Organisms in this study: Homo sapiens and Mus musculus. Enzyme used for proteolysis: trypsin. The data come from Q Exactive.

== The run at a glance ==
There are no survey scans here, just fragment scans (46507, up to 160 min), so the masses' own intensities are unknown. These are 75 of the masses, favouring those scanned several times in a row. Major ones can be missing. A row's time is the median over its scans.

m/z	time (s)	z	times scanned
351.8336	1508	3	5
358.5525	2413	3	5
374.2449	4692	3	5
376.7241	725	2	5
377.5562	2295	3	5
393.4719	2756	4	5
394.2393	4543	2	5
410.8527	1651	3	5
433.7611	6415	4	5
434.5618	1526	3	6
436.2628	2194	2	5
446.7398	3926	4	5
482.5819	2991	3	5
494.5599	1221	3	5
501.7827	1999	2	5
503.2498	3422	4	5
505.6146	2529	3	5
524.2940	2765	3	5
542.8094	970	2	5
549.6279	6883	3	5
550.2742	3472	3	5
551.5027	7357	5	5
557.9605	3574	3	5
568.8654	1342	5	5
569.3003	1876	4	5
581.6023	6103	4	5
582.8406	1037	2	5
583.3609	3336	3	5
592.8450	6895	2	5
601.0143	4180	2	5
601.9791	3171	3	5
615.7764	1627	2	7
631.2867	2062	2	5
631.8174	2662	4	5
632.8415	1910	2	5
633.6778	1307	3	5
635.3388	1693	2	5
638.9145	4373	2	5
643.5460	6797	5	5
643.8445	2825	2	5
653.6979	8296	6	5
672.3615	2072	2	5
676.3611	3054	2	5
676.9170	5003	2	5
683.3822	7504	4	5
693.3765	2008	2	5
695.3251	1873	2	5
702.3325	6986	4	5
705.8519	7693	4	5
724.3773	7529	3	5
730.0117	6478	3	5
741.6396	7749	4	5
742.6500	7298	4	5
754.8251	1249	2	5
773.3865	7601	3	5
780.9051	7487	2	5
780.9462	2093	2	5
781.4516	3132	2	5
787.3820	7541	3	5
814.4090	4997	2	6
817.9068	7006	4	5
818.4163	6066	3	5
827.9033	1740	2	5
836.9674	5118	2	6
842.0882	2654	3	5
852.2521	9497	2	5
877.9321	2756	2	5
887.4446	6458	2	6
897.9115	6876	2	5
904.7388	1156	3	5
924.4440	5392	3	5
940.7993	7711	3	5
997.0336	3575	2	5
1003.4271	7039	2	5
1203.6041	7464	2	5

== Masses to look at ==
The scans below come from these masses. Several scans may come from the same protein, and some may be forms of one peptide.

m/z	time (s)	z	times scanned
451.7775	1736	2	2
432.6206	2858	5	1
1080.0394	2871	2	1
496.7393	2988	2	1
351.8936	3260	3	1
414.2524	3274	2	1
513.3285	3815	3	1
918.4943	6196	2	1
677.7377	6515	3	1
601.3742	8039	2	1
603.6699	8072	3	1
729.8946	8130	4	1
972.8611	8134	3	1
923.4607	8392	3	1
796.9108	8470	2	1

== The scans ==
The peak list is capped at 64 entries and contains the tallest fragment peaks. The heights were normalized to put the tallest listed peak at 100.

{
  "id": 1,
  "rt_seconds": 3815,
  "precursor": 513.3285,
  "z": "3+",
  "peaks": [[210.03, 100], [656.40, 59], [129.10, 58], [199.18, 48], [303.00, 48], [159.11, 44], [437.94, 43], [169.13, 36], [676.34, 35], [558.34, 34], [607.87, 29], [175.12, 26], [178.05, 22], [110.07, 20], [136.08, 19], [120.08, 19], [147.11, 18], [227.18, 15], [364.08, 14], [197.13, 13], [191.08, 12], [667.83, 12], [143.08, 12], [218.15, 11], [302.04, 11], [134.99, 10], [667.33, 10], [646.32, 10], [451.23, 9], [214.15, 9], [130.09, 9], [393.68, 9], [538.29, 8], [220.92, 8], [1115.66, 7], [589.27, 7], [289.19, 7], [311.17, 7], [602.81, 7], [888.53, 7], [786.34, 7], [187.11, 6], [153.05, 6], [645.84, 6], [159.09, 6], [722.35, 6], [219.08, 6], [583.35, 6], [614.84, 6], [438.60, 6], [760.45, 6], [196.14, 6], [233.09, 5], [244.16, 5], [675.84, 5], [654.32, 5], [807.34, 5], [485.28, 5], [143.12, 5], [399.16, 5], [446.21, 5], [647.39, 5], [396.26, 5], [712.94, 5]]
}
Top hit: ILPVGGIKEKTIAAK
Reliability: confident
Other possibilities: none
Source protein: Lon protease homolog, mitochondrial (LONP1, P36776)
Ion assignments: y1+ (147.11); y2+ (218.15); y3+ (289.19); y7+ (760.45); y11+ (1115.66); y11++ (558.34); y12++ (607.87); y13++ (656.40); y13+++ (437.94); y14++ (712.94); b2+ (227.18); y1-H2O+ (129.10); y1-NH3+ (130.09); y13-H2O++ (647.39); a2+ (199.18); PVGG internal (311.17)

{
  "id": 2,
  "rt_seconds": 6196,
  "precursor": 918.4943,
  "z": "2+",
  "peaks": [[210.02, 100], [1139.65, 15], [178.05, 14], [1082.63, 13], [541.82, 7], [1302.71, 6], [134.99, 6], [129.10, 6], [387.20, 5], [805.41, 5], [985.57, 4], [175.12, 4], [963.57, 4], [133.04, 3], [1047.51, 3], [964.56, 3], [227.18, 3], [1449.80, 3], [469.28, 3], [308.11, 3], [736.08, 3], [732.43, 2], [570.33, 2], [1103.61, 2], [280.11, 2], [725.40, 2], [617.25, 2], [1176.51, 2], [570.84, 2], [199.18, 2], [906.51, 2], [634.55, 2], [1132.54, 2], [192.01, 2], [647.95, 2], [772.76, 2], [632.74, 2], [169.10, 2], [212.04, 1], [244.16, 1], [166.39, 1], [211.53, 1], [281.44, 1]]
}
Top hit: ILC[Carbamidomethyl]FYGPPGVGKTSIAR
Reliability: confident
Other possibilities: none
Source protein: Lon protease homolog, mitochondrial (LONP1, P36776)
Ion assignments: y1+ (175.12); y7+ (732.43); y10+ (985.57); y11+ (1082.63); y11++ (541.82); y12+ (1139.65); y12++ (570.33); y13+ (1302.71); y14+ (1449.80); y14++ (725.40); y15++ (805.41); b2+ (227.18); b3+ (387.20); a2+ (199.18); immonium C(cam) (133.04)

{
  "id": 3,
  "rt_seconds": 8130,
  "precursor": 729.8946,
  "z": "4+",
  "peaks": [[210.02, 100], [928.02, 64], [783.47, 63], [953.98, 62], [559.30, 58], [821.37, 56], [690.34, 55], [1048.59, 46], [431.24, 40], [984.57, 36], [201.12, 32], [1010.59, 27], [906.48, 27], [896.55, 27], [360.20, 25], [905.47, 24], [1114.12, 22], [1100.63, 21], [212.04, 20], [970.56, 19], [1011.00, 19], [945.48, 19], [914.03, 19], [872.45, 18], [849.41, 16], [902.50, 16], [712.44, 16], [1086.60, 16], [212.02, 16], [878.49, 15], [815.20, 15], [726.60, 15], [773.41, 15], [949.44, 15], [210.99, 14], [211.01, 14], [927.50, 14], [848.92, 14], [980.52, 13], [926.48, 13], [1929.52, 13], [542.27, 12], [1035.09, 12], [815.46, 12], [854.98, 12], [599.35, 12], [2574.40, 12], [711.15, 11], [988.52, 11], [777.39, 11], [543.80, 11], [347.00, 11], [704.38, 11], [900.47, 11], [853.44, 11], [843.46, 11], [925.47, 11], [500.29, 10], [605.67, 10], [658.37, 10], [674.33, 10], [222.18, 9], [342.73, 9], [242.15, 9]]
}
Top hit: TIRDIIALNPLYRESVLQMMQAGQR
Reliability: confident
Other possibilities: none
Source protein: Lon protease homolog, mitochondrial (LONP1, P36776)
Ion assignments: y3+ (360.20); y4+ (431.24); y5+ (559.30); y6+ (690.34); y7+ (821.37); y8+ (949.44); y14++ (848.92); y15++ (905.47); y16++ (953.98); y17++ (1011.00); y17+++ (674.33); y20+++ (773.41); b5+ (599.35); b6+ (712.44); b7+ (783.47); b8+ (896.55); b9+ (1010.59); b15++ (878.49); b16++ (928.02); b17++ (984.57); b18++ (1048.59); b19++ (1114.12); y5-NH3+ (542.27); y16-NH3++ (945.48); LQ internal (242.15)

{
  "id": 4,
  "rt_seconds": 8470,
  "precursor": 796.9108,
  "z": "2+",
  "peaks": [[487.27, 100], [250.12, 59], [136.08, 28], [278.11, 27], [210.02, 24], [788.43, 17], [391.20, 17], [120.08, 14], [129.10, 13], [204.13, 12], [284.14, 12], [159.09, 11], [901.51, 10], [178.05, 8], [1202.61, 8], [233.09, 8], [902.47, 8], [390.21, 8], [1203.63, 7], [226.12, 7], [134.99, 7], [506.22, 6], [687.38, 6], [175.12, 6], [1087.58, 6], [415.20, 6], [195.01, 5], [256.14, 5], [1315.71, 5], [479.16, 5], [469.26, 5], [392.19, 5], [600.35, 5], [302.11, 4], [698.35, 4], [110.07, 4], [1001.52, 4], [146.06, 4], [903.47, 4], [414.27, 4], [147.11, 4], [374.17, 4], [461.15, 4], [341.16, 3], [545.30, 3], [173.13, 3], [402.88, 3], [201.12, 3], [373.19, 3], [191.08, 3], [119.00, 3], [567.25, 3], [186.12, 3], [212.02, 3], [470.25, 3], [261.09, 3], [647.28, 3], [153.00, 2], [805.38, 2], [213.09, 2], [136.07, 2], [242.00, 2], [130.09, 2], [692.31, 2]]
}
Top hit: NYLDWLTSIPWGK
Reliability: confident
Other possibilities: none
Source protein: Lon protease homolog, mitochondrial (LONP1, P36776)
Ion assignments: y1+ (147.11); y2+ (204.13); y3+ (390.21); y4+ (487.27); y5+ (600.35); y6+ (687.38); y7+ (788.43); y8+ (901.51); y9+ (1087.58); y10+ (1202.61); y11+ (1315.71); b2+ (278.11); b3+ (391.20); b4+ (506.22); b5+ (692.31); b6+ (805.38); y1-H2O+ (129.10); y1-NH3+ (130.09); y2-H2O+ (186.12); y4-H2O+ (469.26); b2-NH3+ (261.09); b3-H2O+ (373.19); b3-NH3+ (374.17); a2+ (250.12); SI-CO internal (173.13); SI internal (201.12); PW-CO internal (256.14); PW internal (284.14); DW internal (302.11); PWG internal (341.16); LDW internal (415.20); immonium Y (136.08); immonium W (159.09)

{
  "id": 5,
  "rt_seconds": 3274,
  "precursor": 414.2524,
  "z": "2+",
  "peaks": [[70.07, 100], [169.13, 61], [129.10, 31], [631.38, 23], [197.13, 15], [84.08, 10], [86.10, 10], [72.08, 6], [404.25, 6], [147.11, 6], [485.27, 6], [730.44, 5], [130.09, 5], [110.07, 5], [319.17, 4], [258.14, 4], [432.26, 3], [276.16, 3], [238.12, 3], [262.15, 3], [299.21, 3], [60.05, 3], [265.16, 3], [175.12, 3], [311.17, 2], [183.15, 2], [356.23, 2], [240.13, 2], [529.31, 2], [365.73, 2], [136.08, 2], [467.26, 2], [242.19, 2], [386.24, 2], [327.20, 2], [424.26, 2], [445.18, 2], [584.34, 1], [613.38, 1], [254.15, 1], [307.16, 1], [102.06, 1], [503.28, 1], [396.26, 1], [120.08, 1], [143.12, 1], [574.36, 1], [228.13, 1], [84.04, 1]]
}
Top hit: PVGGIKEK
Reliability: confident
Other possibilities: none
Source protein: Lon protease homolog, mitochondrial (LONP1, P36776)
Ion assignments: y1+ (147.11); y2+ (276.16); y3+ (404.25); y5+ (574.36); y6+ (631.38); y7+ (730.44); y7++ (365.73); b2+ (197.13); b3+ (254.15); b4+ (311.17); b5+ (424.26); y1-H2O+ (129.10); y1-NH3+ (130.09); y2-H2O+ (258.14); y3-H2O+ (386.24); a2+ (169.13); a5+ (396.26); GGI internal (228.13); IK internal (242.19); GIK internal (299.21); VGGI internal (327.20); GGIK internal (356.23); immonium P (70.07); immonium V (72.08); immonium E-H2O (84.04); immonium K-NH3 (84.08); immonium L/I (86.10); immonium E (102.06)

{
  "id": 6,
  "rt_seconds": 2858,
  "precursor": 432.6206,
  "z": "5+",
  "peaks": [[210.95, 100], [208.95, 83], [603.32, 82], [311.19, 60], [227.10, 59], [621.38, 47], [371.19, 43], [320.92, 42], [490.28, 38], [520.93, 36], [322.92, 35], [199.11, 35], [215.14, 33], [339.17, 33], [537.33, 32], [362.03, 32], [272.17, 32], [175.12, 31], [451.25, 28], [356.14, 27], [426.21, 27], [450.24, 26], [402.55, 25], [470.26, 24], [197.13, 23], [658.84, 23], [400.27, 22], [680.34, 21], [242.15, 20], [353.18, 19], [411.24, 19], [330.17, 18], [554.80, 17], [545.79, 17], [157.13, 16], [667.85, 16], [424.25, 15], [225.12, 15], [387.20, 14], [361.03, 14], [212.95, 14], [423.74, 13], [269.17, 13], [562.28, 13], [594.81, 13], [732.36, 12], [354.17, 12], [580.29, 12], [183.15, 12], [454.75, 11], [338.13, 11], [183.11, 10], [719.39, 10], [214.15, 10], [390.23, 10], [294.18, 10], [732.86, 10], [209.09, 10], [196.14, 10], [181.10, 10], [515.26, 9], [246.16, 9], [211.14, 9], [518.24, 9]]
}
Top hit: QLEVEPEEPEAENKHKPR
Reliability: confident
Other possibilities: none
Source protein: Lon protease homolog, mitochondrial (LONP1, P36776)
Ion assignments: y1+ (175.12); y2+ (272.17); y3+ (400.27); y4+ (537.33); y4++ (269.17); y6++ (390.23); y7++ (454.75); y8++ (490.28); y9++ (554.80); y10++ (603.32); y10+++ (402.55); y11++ (667.85); y12++ (732.36); y13+++ (520.93); b2+ (242.15); b3+ (371.19); b4+ (470.26); y9-H2O++ (545.79); y10-NH3++ (594.81); y11-H2O++ (658.84); b2-NH3+ (225.12); b3-H2O+ (353.18); b3-NH3+ (354.17); a2+ (214.15); EPE-H2O internal (338.13); EPE internal (356.14)

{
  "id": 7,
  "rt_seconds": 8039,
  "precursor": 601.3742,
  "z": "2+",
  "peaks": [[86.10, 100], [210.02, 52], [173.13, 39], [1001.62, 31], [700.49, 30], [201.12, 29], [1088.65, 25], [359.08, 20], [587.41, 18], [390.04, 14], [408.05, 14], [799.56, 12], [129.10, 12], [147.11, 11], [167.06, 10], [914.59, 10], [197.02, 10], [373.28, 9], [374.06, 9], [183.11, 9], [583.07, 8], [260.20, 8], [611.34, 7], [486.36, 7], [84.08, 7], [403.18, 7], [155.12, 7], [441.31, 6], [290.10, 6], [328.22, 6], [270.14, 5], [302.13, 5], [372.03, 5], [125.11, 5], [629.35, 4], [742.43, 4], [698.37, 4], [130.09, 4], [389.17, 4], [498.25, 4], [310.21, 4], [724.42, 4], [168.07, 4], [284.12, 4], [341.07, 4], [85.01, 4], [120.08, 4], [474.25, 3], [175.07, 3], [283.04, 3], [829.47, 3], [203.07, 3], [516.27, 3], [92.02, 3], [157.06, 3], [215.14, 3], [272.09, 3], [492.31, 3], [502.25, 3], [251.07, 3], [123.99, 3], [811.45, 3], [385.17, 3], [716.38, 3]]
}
Top hit: LSSDVLTLLIK
Reliability: confident
Other possibilities: none
Source protein: Lon protease homolog, mitochondrial (LONP1, P36776)
Ion assignments: y1+ (147.11); y2+ (260.20); y3+ (373.28); y4+ (486.36); y5+ (587.41); y6+ (700.49); y7+ (799.56); y8+ (914.59); y9+ (1001.62); y10+ (1088.65); b2+ (201.12); b4+ (403.18); b5+ (502.25); b7+ (716.38); b8+ (829.47); y1-H2O+ (129.10); y1-NH3+ (130.09); y9-H2O++ (492.31); b2-H2O+ (183.11); b3-H2O+ (270.14); b4-H2O+ (385.17); b7-H2O+ (698.37); b8-H2O+ (811.45); a2+ (173.13); a5+ (474.25); SS-H2O internal (157.06); SS internal (175.07); SD internal (203.07); LT internal (215.14); SSD-H2O internal (272.09); SDV-H2O internal (284.12); SSD internal (290.10); SDV internal (302.13); LTL-H2O internal (310.21); LTL internal (328.22); SSDV internal (389.17); LTLL internal (441.31); immonium K-NH3 (84.08); immonium L/I (86.10)

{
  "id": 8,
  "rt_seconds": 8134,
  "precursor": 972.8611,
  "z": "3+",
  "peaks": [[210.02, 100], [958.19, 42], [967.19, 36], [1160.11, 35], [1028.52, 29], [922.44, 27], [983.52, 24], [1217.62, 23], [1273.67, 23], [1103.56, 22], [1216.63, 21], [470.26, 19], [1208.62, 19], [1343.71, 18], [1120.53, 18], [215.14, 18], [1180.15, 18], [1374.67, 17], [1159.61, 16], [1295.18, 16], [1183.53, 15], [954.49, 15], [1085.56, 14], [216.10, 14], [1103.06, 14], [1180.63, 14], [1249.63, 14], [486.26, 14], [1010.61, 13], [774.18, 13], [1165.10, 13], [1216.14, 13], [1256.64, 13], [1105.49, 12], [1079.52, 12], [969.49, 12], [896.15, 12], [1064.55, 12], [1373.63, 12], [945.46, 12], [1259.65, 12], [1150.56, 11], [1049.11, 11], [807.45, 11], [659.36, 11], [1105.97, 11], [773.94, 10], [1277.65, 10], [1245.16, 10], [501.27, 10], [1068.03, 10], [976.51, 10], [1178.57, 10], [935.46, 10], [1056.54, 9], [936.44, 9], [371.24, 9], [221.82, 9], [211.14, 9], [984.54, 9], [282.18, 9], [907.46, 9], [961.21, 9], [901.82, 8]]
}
Top hit: TIRDIIALNPLYRESVLQMMQAGQR
Reliability: probable
Other possibilities: none
Source protein: Lon protease homolog, mitochondrial (LONP1, P36776)
Ion assignments: y19++ (1103.06); y20++ (1159.61); y21++ (1216.14); y22++ (1273.67); b2+ (215.14); b3+ (371.24); b4+ (486.26); b9+ (1010.61); y16-NH3++ (945.46); precursor-NH3+++ (967.19); y19++ 13C (1103.56); y20++ 13C (1160.11)

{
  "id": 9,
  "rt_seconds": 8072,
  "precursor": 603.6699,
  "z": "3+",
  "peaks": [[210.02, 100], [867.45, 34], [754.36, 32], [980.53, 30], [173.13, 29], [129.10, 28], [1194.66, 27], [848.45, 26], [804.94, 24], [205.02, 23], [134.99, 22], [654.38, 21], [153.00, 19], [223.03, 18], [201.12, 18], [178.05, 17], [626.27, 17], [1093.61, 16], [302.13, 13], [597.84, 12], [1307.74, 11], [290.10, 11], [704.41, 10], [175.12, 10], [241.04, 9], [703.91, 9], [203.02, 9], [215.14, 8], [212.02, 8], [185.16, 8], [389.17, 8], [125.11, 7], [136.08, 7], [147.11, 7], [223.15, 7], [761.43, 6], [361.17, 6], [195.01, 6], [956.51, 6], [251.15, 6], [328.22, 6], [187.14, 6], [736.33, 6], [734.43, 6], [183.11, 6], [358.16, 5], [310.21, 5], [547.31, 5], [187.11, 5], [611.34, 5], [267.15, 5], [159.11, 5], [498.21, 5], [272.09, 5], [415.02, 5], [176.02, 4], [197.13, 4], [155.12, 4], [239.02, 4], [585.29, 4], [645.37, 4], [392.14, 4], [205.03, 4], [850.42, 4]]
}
Against scan 7, this peptide measures about 607.25 Da heavier. The peaks in common include scan 7's b2+. Shifted by that mass: scan 7's y1+ to 754.36 (y5+ here), y2+ to 867.45 (y6+ here), y3+ to 980.53 (y7+ here), y4+ to 1093.61 (y8+ here), y5+ to 1194.66 (y9+ here).
Top hit: LSSDVLTLLIKQYC[Carbamidomethyl]R
Reliability: confident
Other possibilities: none
Source protein: Lon protease homolog, mitochondrial (LONP1, P36776)
Ion assignments: y1+ (175.12); y3+ (498.21); y4+ (626.27); y5+ (754.36); y6+ (867.45); y7+ (980.53); y8+ (1093.61); y8++ (547.31); y9+ (1194.66); y9++ (597.84); y10+ (1307.74); y10++ (654.38); y11++ (703.91); y12++ (761.43); y13++ (804.94); y14++ (848.45); b2+ (201.12); y6-NH3+ (850.42); y10-H2O++ (645.37); b2-H2O+ (183.11); a2+ (173.13); LT-CO internal (187.14); LT-H2O internal (197.13); LT internal (215.14); SSD-H2O internal (272.09); SSD internal (290.10); SDV internal (302.13); LTL-H2O internal (310.21); LTL internal (328.22); SSDV internal (389.17); immonium Y (136.08); y11++ 13C (704.41)

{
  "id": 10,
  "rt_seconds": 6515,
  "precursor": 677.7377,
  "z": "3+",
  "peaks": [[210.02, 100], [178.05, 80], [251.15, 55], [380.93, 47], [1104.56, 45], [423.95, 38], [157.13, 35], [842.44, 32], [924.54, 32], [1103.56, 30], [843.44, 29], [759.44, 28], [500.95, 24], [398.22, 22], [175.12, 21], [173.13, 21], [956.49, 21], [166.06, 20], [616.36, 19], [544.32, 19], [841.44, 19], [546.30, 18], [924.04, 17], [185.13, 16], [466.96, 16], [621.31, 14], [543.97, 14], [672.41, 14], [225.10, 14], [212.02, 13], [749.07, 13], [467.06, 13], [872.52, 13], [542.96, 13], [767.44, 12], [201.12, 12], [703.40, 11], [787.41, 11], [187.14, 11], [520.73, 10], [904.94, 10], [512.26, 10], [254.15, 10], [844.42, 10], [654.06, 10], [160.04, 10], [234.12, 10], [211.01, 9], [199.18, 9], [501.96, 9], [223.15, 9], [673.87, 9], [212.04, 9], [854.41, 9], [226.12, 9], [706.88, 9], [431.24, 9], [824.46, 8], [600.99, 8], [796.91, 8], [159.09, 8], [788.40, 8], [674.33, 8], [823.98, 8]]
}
Top hit: ALSLLKKEFELSKLQQR
Reliability: confident
Other possibilities: none
Source protein: Lon protease homolog, mitochondrial (LONP1, P36776)
Ion assignments: y1+ (175.12); y3+ (431.24); y4+ (544.32); y5+ (672.41); y6+ (759.44); y7+ (872.52); y11++ (703.40); y12++ (767.44); y13++ (823.98); y15++ (924.04); y15+++ (616.36); y16+++ (654.06); b2+ (185.13); b3-H2O+ (254.15); a2+ (157.13); y15++ 13C (924.54)

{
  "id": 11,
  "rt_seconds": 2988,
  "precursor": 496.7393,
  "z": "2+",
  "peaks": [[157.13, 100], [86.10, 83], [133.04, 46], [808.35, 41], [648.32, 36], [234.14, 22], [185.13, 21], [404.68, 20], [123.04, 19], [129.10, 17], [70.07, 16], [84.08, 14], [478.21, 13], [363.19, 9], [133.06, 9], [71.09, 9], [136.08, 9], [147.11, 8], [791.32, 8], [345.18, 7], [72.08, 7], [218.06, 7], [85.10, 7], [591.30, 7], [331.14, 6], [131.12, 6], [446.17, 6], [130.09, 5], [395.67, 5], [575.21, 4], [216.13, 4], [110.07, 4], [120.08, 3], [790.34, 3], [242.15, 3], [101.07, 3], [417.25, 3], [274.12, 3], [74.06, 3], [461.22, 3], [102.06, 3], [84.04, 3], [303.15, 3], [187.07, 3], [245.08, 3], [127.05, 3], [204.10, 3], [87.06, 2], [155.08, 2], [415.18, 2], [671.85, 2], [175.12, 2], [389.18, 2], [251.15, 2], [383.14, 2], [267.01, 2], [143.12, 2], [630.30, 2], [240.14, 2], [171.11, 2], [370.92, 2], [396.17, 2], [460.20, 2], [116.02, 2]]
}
Top hit: ALC[Carbamidomethyl]GLDESK
Reliability: confident
Other possibilities: none
Source protein: Lon protease homolog, mitochondrial (LONP1, P36776)
Ion assignments: y1+ (147.11); y2+ (234.14); y3+ (363.19); y4+ (478.21); y5+ (591.30); y6+ (648.32); y7+ (808.35); y7++ (404.68); y8++ (461.22); b2+ (185.13); y1-H2O+ (129.10); y1-NH3+ (130.09); y2-H2O+ (216.13); y3-H2O+ (345.18); y4-H2O+ (460.20); y7-H2O+ (790.34); y7-NH3+ (791.32); y7-H2O++ (395.67); y7-NH3++ (396.17); a2+ (157.13); GL-CO internal (143.12); GL internal (171.11); C[Carbamidomethyl]G internal (218.06); DE internal (245.08); LC[Carbamidomethyl] internal (274.12); LC[Carbamidomethyl]G internal (331.14); GLDE internal (415.18); C[Carbamidomethyl]GLD internal (446.17); immonium E-H2O (84.04); immonium K-NH3 (84.08); immonium L/I (86.10); immonium E (102.06); immonium C(cam) (133.04)

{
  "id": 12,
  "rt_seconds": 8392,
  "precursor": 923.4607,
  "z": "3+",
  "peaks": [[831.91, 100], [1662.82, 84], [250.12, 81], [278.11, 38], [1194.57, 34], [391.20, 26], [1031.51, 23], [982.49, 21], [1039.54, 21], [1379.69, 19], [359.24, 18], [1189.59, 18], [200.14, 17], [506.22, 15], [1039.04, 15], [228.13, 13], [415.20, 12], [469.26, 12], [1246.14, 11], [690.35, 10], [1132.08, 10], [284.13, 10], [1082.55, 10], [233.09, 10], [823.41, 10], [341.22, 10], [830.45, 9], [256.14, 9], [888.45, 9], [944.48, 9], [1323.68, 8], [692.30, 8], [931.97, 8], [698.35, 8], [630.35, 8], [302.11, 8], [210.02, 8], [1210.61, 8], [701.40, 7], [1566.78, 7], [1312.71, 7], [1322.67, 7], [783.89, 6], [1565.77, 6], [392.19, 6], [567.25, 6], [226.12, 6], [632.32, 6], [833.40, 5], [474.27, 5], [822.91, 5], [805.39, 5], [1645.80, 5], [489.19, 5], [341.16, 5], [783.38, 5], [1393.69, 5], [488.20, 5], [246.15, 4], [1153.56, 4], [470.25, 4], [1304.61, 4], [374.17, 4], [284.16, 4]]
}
Against scan 4, this peptide measures about 1175.55 Da heavier. Recurring here: scan 4's b2+, b3+, b4+, b5+ and b6+. Shifted by that mass: that scan's y1+ to 1322.67 (y11+ here), y2+ to 1379.69 (y12+ here), y3+ to 1565.77 (y13+ here), y4+ to 1662.82 (y14+ here).
Top hit: NYLDWLTSIPWGKYSNENLDLAR
Reliability: confident
Other possibilities: none
Source protein: Lon protease homolog, mitochondrial (LONP1, P36776)
Ion assignments: y2+ (246.15); y3+ (359.24); y4+ (474.27); y6+ (701.40); y8+ (944.48); y9+ (1031.51); y10+ (1194.57); y11+ (1322.67); y12+ (1379.69); y12++ (690.35); y13+ (1565.77); y13++ (783.38); y14+ (1662.82); y14++ (831.91); y15++ (888.45); y16++ (931.97); y17++ (982.49); y18++ (1039.04); y19++ (1132.08); y20++ (1189.59); y21++ (1246.14); b2+ (278.11); b3+ (391.20); b4+ (506.22); b5+ (692.30); b6+ (805.39); y14-NH3+ (1645.80); y14-H2O++ (822.91); y14-NH3++ (823.41); b3-NH3+ (374.17); b4-NH3+ (489.19); a2+ (250.12); NL-CO internal (200.14); NL internal (228.13); DW internal (302.11); PWG internal (341.16); LDW internal (415.20); PWGK internal (469.26); PWGKY internal (632.32); y13++ 13C (783.89); y18++ 13C (1039.54); y11+ 13C (1323.68); y13+ 13C (1566.78)

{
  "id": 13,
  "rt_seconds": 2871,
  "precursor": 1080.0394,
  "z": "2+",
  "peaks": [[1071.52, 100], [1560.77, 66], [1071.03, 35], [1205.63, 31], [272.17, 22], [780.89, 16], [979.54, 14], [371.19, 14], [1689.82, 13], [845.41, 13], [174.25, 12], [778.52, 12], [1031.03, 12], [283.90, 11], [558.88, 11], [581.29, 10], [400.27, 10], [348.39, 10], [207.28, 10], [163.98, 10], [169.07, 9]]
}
The same neutral mass as scan 6, at another charge and at about the same time. Recurring here: that scan's b3+, y2+ and y3+.
Top hit: QLEVEPEEPEAENKHKPR
Reliability: probable
Other possibilities: none
Source protein: Lon protease homolog, mitochondrial (LONP1, P36776)
Ion assignments: y2+ (272.17); y3+ (400.27); y8+ (979.54); y10+ (1205.63); y13+ (1560.77); y13++ (780.89); y14+ (1689.82); y14++ (845.41); b3+ (371.19); b5-H2O+ (581.29); precursor-H2O++ (1071.03); precursor-NH3++ (1071.52)

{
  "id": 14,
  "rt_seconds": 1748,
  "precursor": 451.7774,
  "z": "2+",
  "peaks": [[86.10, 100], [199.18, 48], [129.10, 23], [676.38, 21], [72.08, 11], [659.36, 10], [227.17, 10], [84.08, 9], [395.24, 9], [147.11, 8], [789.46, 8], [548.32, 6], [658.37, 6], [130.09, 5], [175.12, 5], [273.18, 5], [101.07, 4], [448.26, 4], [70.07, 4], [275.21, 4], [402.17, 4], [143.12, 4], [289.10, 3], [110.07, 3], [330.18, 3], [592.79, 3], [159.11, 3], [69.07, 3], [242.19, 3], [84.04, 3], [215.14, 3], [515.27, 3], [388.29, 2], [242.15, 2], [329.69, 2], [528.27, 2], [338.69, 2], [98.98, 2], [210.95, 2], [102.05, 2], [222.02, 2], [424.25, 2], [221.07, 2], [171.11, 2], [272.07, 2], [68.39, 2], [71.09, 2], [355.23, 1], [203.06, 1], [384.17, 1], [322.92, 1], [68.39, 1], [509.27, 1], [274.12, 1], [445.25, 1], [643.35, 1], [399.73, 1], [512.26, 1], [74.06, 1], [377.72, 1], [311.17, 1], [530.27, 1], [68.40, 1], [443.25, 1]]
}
Top hit: IIQC[Carbamidomethyl]LKK
Reliability: confident
Other possibilities: none
Source protein: Lon protease homolog, mitochondrial (LONP1, P36776)
Ion assignments: y1+ (147.11); y2+ (275.21); y3+ (388.29); y4+ (548.32); y5+ (676.38); y5++ (338.69); y6+ (789.46); y6++ (395.24); b2+ (227.17); b3+ (355.23); b4+ (515.27); y1-H2O+ (129.10); y1-NH3+ (130.09); y5-NH3+ (659.36); y5-NH3++ (330.18); a2+ (199.18); IQ internal (242.15); LK internal (242.19); C[Carbamidomethyl]L internal (274.12); QC[Carbamidomethyl] internal (289.10); QC[Carbamidomethyl]LK internal (530.27); immonium Q-NH3 (84.04); immonium K-NH3 (84.08); immonium L/I (86.10); immonium Q (101.07)

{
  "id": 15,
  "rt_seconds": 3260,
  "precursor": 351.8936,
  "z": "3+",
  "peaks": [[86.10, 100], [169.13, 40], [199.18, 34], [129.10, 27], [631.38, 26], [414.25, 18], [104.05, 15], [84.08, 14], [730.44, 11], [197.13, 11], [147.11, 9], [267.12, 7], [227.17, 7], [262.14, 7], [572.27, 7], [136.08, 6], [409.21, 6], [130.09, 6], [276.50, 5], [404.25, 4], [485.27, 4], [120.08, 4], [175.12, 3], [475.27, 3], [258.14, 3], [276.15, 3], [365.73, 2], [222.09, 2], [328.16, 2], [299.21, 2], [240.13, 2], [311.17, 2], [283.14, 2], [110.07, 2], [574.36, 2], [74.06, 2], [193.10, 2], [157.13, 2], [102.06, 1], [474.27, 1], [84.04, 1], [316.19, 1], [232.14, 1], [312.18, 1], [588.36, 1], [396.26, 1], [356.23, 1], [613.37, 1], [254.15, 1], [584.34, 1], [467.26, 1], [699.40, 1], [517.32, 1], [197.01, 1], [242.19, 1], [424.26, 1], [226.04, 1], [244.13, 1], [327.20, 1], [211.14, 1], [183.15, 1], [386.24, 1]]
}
Against scan 5, this peptide measures about 226.17 Da heavier. Recurring here: that scan's y1+, y2+, y3+, y5+, y6+, y7+ and y7++.
Top hit: ILPVGGIKEK
Reliability: confident
Other possibilities: none
Source protein: Lon protease homolog, mitochondrial (LONP1, P36776)
Ion assignments: y1+ (147.11); y1++ (74.06); y2+ (276.15); y3+ (404.25); y5+ (574.36); y6+ (631.38); y6++ (316.19); y7+ (730.44); y7++ (365.73); y8++ (414.25); y8+++ (276.50); b2+ (227.17); y1-H2O+ (129.10); y1-NH3+ (130.09); y2-H2O+ (258.14); y3-H2O+ (386.24); y6-H2O+ (613.37); a2+ (199.18); PV-CO internal (169.13); LP-CO internal (183.15); PV internal (197.13); LP internal (211.14); IK internal (242.19); PVG internal (254.15); GIK internal (299.21); PVGG internal (311.17); VGGI internal (327.20); GGIK internal (356.23); PVGGI internal (424.26); immonium E-H2O (84.04); immonium K-NH3 (84.08); immonium L/I (86.10); immonium E (102.06)

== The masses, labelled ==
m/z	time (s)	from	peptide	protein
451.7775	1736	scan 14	IIQC[Carbamidomethyl]LKK	LONP1
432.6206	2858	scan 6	QLEVEPEEPEAENKHKPR	LONP1
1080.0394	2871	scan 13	QLEVEPEEPEAENKHKPR	LONP1
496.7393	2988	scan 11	ALC[Carbamidomethyl]GLDESK	LONP1
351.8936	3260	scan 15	ILPVGGIKEK	LONP1
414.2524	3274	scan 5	PVGGIKEK	LONP1
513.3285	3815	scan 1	ILPVGGIKEKTIAAK	LONP1
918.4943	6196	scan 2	ILC[Carbamidomethyl]FYGPPGVGKTSIAR	LONP1
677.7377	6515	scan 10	ALSLLKKEFELSKLQQR	LONP1
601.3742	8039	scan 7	LSSDVLTLLIK	LONP1
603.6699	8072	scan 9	LSSDVLTLLIKQYC[Carbamidomethyl]R	LONP1
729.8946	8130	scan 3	TIRDIIALNPLYRESVLQMMQAGQR	LONP1
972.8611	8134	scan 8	TIRDIIALNPLYRESVLQMMQAGQR	LONP1
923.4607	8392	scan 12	NYLDWLTSIPWGKYSNENLDLAR	LONP1
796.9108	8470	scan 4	NYLDWLTSIPWGK	LONP1

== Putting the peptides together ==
- Scans 1, 2, 3, 4, 5, 6, 7, 8, 9, 10, 11, 12, 13, 14 and 15: 13 peptides of Lon protease homolog, mitochondrial (LONP1, P36776). These scans cover residues 219-236, 299-323, 362-378, 460-482, 518-534, 573-579, 680-688, 691-705 and 889-903 of its 959 residues.